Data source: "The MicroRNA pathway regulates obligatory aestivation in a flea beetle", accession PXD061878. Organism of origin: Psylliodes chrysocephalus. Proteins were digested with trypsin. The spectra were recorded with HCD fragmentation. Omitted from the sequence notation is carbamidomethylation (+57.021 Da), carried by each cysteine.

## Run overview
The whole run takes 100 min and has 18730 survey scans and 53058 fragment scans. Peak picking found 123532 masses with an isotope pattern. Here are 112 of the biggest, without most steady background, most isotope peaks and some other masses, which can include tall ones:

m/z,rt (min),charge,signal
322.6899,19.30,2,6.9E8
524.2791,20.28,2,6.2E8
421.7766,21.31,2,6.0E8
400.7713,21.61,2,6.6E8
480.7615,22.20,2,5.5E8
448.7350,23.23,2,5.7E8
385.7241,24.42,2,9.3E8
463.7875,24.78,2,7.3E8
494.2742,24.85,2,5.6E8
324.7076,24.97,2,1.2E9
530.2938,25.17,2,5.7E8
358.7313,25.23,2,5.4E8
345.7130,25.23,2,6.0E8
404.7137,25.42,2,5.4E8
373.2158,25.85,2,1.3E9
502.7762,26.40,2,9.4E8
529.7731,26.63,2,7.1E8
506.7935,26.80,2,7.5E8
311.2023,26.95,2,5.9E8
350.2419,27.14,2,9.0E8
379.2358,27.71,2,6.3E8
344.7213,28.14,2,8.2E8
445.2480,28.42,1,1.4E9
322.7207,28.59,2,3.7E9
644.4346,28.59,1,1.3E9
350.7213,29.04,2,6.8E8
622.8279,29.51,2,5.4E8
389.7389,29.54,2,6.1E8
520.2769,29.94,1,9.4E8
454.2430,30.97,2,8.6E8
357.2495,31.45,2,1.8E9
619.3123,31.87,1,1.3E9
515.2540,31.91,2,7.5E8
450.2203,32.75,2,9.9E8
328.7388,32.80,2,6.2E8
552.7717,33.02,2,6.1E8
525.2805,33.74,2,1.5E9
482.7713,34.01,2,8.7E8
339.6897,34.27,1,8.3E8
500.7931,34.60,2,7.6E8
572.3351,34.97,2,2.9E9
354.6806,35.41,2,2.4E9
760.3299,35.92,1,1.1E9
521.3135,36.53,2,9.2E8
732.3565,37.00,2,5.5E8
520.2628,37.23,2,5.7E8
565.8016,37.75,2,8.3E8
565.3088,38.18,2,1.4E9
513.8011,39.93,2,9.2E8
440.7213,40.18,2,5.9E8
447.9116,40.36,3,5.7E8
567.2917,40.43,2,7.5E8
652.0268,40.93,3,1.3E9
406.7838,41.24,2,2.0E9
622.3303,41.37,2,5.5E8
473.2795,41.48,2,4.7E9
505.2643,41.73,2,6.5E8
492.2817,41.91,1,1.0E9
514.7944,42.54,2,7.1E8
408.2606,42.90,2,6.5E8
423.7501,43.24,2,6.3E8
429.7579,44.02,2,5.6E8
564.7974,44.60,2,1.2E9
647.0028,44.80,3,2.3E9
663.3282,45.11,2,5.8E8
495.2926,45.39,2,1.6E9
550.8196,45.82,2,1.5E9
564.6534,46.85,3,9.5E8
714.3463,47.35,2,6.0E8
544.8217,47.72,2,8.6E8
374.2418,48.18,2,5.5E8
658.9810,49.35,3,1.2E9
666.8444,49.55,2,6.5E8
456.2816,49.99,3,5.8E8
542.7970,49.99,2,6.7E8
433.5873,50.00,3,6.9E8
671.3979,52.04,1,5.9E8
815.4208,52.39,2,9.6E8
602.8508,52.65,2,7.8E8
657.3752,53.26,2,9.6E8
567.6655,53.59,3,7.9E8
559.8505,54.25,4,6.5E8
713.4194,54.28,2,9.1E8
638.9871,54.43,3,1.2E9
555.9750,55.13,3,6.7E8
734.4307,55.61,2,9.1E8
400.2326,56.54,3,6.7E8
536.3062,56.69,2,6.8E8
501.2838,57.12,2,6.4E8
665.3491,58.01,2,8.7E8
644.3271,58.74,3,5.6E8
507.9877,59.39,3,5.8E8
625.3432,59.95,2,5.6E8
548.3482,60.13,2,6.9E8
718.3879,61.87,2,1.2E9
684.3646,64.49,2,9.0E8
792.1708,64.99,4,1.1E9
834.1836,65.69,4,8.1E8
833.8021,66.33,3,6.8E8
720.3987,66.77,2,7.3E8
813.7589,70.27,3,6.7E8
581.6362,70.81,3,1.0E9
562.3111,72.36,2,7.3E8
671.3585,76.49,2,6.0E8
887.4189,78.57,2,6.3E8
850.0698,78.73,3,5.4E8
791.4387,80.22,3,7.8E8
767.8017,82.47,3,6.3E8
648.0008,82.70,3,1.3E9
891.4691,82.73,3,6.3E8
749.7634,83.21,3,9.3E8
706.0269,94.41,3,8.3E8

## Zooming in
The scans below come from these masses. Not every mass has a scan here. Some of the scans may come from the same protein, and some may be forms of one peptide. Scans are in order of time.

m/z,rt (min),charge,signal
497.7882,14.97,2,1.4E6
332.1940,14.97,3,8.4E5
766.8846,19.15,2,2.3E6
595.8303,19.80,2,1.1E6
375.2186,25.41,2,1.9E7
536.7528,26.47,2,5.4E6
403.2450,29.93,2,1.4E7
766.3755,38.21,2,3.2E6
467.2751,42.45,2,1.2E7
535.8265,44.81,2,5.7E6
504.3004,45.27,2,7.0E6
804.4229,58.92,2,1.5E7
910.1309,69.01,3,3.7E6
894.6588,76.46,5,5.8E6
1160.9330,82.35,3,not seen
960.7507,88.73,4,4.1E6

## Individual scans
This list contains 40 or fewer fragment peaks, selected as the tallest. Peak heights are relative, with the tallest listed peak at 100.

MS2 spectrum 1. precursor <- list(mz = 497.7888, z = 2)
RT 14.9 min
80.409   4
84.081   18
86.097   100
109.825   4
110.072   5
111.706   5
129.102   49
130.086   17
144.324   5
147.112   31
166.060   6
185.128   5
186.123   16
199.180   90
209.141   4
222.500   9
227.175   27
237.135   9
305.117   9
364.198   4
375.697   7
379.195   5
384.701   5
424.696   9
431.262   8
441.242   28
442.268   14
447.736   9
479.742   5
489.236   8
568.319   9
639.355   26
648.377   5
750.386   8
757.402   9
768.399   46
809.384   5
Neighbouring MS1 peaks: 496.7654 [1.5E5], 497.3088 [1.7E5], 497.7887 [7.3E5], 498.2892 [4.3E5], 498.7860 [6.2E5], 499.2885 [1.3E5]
Top hit: IIEAHANVK, 99%
Protein: FERM domain-containing protein (PSYICH_LOCUS11397, A0A9P0GGX1)
Matched peaks: 147.112 (y(1)), 431.262 (y(4)), 568.319 (y(5)), 639.355 (y(6)), 768.399 (y(7)), 384.701 (y(7)^2), 441.242 (y(8)^2), 227.175 (b(2)), 129.102 (y(1)-H2O), 130.086 (y(1)-NH3), 750.386 (y(7)-H2O), 375.697 (y(7)-H2O^2), 199.180 (a(2)), 84.081 (imm. K-NH3), 86.097 (imm. L/I), 110.072 (imm. H)

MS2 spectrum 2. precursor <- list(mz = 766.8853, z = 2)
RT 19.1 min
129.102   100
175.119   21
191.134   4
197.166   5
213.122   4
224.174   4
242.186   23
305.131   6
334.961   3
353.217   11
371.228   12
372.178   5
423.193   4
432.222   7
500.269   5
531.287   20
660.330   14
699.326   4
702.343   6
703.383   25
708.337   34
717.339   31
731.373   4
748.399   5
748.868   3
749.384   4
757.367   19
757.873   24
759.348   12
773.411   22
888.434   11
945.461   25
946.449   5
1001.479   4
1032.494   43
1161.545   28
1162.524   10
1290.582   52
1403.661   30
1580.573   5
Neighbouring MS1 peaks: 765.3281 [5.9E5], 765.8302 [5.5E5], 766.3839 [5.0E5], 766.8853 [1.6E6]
Top hit: KLEESGDIEVQER picked at isotope +1, 99%
Protein: ATP-binding cassette sub-family F member 1 (PSYICH_LOCUS14419, A0A9P0D9H0)
Matched peaks: 175.119 (y(1)), 432.222 (y(3)), 531.287 (y(4)), 660.330 (y(5)), 773.411 (y(6)), 888.434 (y(7)), 945.461 (y(8)), 1032.494 (y(9)), 1161.545 (y(10)), 1290.582 (y(11)), 1403.661 (y(12)), 702.343 (y(12)^2), 242.186 (b(2)), 371.228 (b(3)), 500.269 (b(4)), 759.348 (b(7)), 1001.479 (b(9)), 224.174 (b(2)-H2O), 353.217 (b(3)-H2O), 757.367 (parent-H2O^2), 757.873 (parent-NH3^2), 372.178 (internal LEE)

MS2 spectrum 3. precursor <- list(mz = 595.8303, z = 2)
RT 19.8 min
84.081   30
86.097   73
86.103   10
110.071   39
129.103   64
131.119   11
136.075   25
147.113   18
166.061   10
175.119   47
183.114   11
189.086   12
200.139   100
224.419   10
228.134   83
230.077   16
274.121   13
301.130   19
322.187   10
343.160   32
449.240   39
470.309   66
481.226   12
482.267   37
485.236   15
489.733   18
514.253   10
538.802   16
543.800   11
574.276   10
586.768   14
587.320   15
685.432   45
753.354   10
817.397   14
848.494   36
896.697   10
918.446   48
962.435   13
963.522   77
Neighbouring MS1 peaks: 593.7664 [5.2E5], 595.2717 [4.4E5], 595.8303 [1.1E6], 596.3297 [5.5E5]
Top hit: NLDYSKPVVR, 90%
Protein: Small ribosomal subunit protein mS29 (PSYICH_LOCUS2021, A0A9P0CJF7)
Matched peaks: 175.119 (y(1)), 470.309 (y(4)), 685.432 (y(6)), 848.494 (y(7)), 963.522 (y(8)), 482.267 (y(8)^2), 538.802 (y(9)^2), 228.134 (b(2)), 343.160 (b(3)), 200.139 (a(2)), 587.320 (parent-NH3^2), 84.081 (imm. K-NH3), 86.097 (imm. L/I), 136.075 (imm. Y)

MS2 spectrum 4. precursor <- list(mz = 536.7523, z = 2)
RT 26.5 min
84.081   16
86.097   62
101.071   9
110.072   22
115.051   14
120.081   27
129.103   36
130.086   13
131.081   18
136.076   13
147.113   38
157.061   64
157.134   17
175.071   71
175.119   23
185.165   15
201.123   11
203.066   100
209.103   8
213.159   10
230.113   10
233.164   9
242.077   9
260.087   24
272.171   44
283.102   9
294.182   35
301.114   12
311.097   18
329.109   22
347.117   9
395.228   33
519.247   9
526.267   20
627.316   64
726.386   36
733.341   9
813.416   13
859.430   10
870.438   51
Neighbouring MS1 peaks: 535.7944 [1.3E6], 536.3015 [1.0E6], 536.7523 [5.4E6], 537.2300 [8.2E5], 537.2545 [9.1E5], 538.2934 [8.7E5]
Top hit: SDGSVTMTFK, 99%
Protein: Signal recognition particle 14 kDa protein (PSYICH_LOCUS15335, A0A9P0GNN8)
Matched peaks: 147.113 (y(1)), 294.182 (y(2)), 395.228 (y(3)), 526.267 (y(4)), 627.316 (y(5)), 726.386 (y(6)), 813.416 (y(7)), 870.438 (y(8)), 203.066 (b(2)), 260.087 (b(3)), 347.117 (b(4)), 129.103 (y(1)-H2O), 130.086 (y(1)-NH3), 242.077 (b(3)-H2O), 329.109 (b(4)-H2O), 175.071 (a(2)), 201.123 (internal VT), 84.081 (imm. K-NH3), 120.081 (imm. F)

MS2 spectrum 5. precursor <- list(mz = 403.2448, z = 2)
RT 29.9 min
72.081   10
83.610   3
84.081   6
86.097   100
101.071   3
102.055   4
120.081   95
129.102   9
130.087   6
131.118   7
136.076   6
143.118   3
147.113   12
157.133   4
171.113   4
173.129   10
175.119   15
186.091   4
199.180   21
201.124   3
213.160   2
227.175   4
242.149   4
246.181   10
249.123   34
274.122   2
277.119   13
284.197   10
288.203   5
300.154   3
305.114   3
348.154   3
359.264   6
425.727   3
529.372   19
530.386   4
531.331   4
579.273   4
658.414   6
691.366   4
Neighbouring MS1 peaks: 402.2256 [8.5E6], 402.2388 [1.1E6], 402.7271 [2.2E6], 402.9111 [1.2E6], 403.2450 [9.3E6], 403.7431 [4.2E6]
Top hit: FEAVLVK, 99%
Protein: Protein windbeutel (PSYICH_LOCUS12319, A0A9P0D4E4)
Matched peaks: 147.113 (y(1)), 246.181 (y(2)), 359.264 (y(3)), 529.372 (y(5)), 658.414 (y(6)), 277.119 (b(2)), 348.154 (b(3)), 129.102 (y(1)-H2O), 130.087 (y(1)-NH3), 249.123 (a(2)), 143.118 (internal AV-CO), 171.113 (internal AV), 213.160 (internal VL), 284.197 (internal AVL), 300.154 (internal EAV), 72.081 (imm. V), 84.081 (imm. K-NH3), 86.097 (imm. L/I), 102.055 (imm. E), 120.081 (imm. F)

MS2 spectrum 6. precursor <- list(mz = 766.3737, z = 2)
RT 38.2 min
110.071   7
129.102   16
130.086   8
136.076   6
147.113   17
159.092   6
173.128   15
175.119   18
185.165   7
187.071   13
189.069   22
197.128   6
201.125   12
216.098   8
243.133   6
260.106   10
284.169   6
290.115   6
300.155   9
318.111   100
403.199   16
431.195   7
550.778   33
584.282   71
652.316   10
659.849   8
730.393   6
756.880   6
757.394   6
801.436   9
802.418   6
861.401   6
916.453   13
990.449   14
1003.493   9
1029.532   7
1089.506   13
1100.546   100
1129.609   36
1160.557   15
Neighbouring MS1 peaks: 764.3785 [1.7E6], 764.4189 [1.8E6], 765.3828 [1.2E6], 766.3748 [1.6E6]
Top hit: DASQTLNEELFHK, 90%
Protein: FERM domain-containing protein (PSYICH_LOCUS11397, A0A9P0GGX1)
Matched peaks: 147.113 (y(1)), 284.169 (y(2)), 802.418 (y(6)), 916.453 (y(7)), 1029.532 (y(8)), 187.071 (b(2)), 129.102 (y(1)-H2O), 130.086 (y(1)-NH3), 110.071 (imm. H)

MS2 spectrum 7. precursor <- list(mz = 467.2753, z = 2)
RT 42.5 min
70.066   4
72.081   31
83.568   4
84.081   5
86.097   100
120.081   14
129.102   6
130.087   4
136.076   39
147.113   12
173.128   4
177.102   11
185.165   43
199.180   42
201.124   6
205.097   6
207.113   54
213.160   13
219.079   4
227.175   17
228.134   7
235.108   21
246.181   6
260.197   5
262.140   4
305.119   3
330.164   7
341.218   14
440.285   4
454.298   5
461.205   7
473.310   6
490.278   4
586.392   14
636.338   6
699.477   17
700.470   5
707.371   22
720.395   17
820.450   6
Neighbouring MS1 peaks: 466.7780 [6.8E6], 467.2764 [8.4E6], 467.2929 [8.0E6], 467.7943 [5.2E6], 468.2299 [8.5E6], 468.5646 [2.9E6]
Top hit: ILAGLGFDK, 85% / anything else, 15%
Protein: ATP-binding cassette sub-family F member 1 (PSYICH_LOCUS14419, A0A9P0D9H0)
Matched peaks: 147.113 (y(1)), 262.140 (y(2)), 636.338 (y(6)), 707.371 (y(7)), 820.450 (y(8)), 227.175 (b(2)), 129.102 (y(1)-H2O), 130.087 (y(1)-NH3), 199.180 (a(2)), 228.134 (internal GLG), 84.081 (imm. K-NH3), 86.097 (imm. L/I), 120.081 (imm. F)

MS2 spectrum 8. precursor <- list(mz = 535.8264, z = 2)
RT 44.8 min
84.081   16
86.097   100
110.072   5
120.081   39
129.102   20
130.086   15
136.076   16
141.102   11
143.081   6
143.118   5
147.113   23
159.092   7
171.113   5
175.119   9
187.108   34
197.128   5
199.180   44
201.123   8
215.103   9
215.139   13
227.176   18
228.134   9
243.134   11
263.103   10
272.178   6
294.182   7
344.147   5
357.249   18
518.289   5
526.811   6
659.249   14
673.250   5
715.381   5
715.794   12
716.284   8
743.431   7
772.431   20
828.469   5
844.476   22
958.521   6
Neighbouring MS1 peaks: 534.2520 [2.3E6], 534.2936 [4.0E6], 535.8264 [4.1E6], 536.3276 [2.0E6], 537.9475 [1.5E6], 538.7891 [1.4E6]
Top hit: LLTGDLTPLK, 90%
Protein: ATP-binding cassette sub-family F member 1 (PSYICH_LOCUS14419, A0A9P0D9H0)
Matched peaks: 147.113 (y(1)), 357.249 (y(3)), 743.431 (y(7)), 844.476 (y(8)), 227.176 (b(2)), 129.102 (y(1)-H2O), 130.086 (y(1)-NH3), 199.180 (a(2)), 197.128 (internal LT-H2O), 215.139 (internal LT), 84.081 (imm. K-NH3), 86.097 (imm. L/I)

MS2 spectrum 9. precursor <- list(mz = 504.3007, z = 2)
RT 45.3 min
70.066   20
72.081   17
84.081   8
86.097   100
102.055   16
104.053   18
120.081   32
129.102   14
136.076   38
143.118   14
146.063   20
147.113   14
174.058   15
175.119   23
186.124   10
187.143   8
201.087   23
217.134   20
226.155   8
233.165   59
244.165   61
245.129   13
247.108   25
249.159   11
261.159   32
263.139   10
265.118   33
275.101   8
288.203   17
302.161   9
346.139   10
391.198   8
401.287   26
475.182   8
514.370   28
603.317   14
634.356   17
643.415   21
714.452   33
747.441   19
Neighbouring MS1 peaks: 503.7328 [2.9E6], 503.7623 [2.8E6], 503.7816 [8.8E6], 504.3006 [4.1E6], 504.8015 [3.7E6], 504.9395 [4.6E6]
Top hit: IFIYGGIPK, 98%
Protein: Small ribosomal subunit protein mS29 (PSYICH_LOCUS2021, A0A9P0CJF7)
Matched peaks: 147.113 (y(1)), 244.165 (y(2)), 634.356 (y(6)), 747.441 (y(7)), 261.159 (b(2)), 129.102 (y(1)-H2O), 226.155 (y(2)-H2O), 233.165 (a(2)), 391.198 (internal IYGG), 70.066 (imm. P), 84.081 (imm. K-NH3), 86.097 (imm. L/I), 120.081 (imm. F), 136.076 (imm. Y)
Probably mixed in: EYAELLLR (2+), giving 175.119 (y(1)), 288.203 (y(2)), 401.287 (y(3)), 514.370 (y(4)), 643.415 (y(5)), 714.452 (y(6))

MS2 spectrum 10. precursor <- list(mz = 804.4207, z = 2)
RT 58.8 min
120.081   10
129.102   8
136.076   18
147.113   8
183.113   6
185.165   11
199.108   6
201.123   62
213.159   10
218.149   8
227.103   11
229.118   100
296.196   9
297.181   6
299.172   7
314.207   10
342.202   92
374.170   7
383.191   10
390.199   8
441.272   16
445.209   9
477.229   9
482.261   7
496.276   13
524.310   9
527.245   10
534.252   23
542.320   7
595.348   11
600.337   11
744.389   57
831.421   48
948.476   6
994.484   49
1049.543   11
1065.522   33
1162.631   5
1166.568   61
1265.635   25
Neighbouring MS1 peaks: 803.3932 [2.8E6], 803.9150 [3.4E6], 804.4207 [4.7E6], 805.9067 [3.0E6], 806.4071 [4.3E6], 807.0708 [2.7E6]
Top hit: no reliable match

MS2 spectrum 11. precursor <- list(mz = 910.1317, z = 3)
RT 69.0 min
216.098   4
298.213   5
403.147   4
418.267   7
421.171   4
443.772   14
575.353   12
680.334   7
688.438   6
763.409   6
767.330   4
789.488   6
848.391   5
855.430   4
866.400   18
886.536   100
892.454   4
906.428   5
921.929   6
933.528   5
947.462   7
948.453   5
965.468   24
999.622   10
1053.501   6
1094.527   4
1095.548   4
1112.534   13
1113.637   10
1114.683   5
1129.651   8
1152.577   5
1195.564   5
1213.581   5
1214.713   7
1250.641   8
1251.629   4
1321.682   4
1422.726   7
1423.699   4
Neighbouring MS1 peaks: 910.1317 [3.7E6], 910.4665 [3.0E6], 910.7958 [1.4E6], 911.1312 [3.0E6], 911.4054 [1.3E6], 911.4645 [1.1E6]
Top hit: ELTGHDNVVFTGDETNLPTITSLVR, 90%
Protein: Major facilitator superfamily (MFS) profile domain-containing protein (PSYICH_LOCUS10230, A0A9P0D1N8)
Matched peaks: 575.353 (y(5)), 688.438 (y(6)), 789.488 (y(7)), 886.536 (y(8)), 443.772 (y(8)^2), 999.622 (y(9)), 1214.713 (y(11)), 767.330 (b(7)), 866.400 (b(8)), 965.468 (b(9)), 1112.534 (b(10)), 1213.581 (b(11)), 921.929 (b(17)^2), 848.391 (b(8)-H2O), 947.462 (b(9)-H2O), 948.453 (b(9)-NH3), 1094.527 (b(10)-H2O), 1195.564 (b(11)-H2O), 216.098 (internal TN), 403.147 (internal TGDE), 421.171 (internal FTGD)

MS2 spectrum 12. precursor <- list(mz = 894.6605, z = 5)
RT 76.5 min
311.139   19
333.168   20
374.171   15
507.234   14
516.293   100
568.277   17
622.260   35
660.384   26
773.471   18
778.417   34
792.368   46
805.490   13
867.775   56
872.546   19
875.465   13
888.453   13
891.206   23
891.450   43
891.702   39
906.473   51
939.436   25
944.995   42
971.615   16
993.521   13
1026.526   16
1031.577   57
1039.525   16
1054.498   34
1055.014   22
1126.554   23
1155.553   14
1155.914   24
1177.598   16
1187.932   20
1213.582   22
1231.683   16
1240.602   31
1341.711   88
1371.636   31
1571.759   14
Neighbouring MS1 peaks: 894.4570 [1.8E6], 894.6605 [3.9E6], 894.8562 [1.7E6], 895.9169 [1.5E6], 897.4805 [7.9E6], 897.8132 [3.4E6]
Top hit: FPEPPPLQPPVLGLHNVHFGWPGQKPLFANTDFGIDMNSR picked at isotope +2, 50% / anything else, 50%
Protein: ATP-binding cassette sub-family F member 1 (PSYICH_LOCUS14419, A0A9P0D9H0), if the peptide is right
Matched peaks: 507.234 (y(4)), 622.260 (y(5)), 792.368 (y(7)), 939.436 (y(8)), 1187.932 (y(32)^3), 374.171 (b(3)), 568.277 (b(5)), 778.417 (b(7)), 906.473 (b(8)), 1240.602 (y(22)-H2O^2), 888.453 (b(8)-H2O)

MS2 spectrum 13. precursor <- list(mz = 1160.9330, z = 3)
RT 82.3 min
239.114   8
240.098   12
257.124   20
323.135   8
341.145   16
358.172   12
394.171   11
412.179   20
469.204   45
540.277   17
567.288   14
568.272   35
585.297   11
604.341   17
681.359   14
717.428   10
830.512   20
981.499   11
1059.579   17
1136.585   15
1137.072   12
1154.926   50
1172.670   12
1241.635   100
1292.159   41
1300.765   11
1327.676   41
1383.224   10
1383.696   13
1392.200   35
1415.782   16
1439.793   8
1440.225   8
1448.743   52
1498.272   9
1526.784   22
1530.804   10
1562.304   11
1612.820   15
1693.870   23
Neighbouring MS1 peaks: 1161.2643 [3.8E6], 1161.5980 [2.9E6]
Top hit: none found

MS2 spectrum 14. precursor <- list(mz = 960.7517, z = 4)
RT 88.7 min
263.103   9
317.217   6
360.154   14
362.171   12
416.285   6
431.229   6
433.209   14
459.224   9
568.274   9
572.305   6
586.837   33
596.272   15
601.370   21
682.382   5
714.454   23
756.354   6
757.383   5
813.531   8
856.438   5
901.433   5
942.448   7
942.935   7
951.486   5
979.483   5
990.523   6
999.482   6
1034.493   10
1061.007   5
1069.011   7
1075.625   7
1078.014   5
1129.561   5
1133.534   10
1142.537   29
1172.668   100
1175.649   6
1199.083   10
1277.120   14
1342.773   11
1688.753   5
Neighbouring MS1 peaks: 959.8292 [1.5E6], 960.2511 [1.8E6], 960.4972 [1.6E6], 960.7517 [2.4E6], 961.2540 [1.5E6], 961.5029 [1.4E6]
Top hit: FDVAYPYGDKHEIFNSLASEIVGIPDFVLGQVGIK picked at isotope +2, 99%
Protein: Protein windbeutel (PSYICH_LOCUS12319, A0A9P0D4E4)
Matched peaks: 317.217 (y(3)), 416.285 (y(4)), 601.370 (y(6)), 714.454 (y(7)), 813.531 (y(8)), 1075.625 (y(10)), 1172.668 (y(11)), 586.837 (y(11)^2), 1342.773 (y(13)), 263.103 (b(2)), 362.171 (b(3)), 433.209 (b(4)), 596.272 (b(5)), 942.448 (b(16)^2), 1034.493 (b(18)^2), 1078.014 (b(19)^2), 1142.537 (b(20)^2), 1199.083 (b(21)^2), 1277.120 (b(23)^2), 1069.011 (b(19)-H2O^2), 1133.534 (b(20)-H2O^2), 568.274 (a(5)), 360.154 (internal PDF), 431.229 (internal VAYP), 459.224 (internal PDFV), 572.305 (internal PDFVL)

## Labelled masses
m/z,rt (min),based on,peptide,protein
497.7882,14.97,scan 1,IIEAHANVK,FERM domain-containing protein (A0A9P0GGX1)
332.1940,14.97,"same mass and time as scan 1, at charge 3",IIEAHANVK,FERM domain-containing protein (A0A9P0GGX1)
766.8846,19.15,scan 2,KLEESGDIEVQER picked at isotope +1,ATP-binding cassette sub-family F member 1 (A0A9P0D9H0)
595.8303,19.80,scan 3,NLDYSKPVVR,Small ribosomal subunit protein mS29 (A0A9P0CJF7)
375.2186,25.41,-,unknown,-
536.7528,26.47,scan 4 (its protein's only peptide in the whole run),SDGSVTMTFK,Signal recognition particle 14 kDa protein (A0A9P0GNN8) (rests on one peptide)
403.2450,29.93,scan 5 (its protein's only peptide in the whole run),FEAVLVK,Protein windbeutel (A0A9P0D4E4) (rests on one peptide)
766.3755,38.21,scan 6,DASQTLNEELFHK,FERM domain-containing protein (A0A9P0GGX1)
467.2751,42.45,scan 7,ILAGLGFDK,ATP-binding cassette sub-family F member 1 (A0A9P0D9H0)
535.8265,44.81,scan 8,LLTGDLTPLK,ATP-binding cassette sub-family F member 1 (A0A9P0D9H0)
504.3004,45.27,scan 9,IFIYGGIPK,Small ribosomal subunit protein mS29 (A0A9P0CJF7)
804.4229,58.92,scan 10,unknown,-
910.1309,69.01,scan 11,ELTGHDNVVFTGDETNLPTITSLVR,Major facilitator superfamily (MFS) profile domain-containing protein (A0A9P0D1N8)
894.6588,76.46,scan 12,FPEPPPLQPPVLGLHNVHFGWPGQKPLFANTDFGIDMNSR picked at isotope +2 (uncertain),"ATP-binding cassette sub-family F member 1 (A0A9P0D9H0), if the peptide is right"
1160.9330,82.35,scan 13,unknown,-
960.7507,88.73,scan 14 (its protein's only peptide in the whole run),FDVAYPYGDKHEIFNSLASEIVGIPDFVLGQVGIK picked at isotope +2,Protein windbeutel (A0A9P0D4E4) (rests on one peptide)

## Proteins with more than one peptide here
- Scans 1 and 6: 2 peptides of FERM domain-containing protein (PSYICH_LOCUS11397, A0A9P0GGX1). These scans cover residues 69-77 and 191-203 of its 209 residues.
- Scans 2, 7 and 8: 3 peptides of ATP-binding cassette sub-family F member 1 (PSYICH_LOCUS14419, A0A9P0D9H0). These scans cover residues 438-450, 473-481 and 710-719 of its 891 residues. Scan 12 may belong here too.
- Scans 3 and 9: 2 peptides of Small ribosomal subunit protein mS29 (PSYICH_LOCUS2021, A0A9P0CJF7). These scans cover residues 67-75 and 104-113 of its 387 residues.
- Scans 5 and 14: 2 peptides of Protein windbeutel (PSYICH_LOCUS12319, A0A9P0D4E4). These scans cover residues 43-84 of its 250 residues.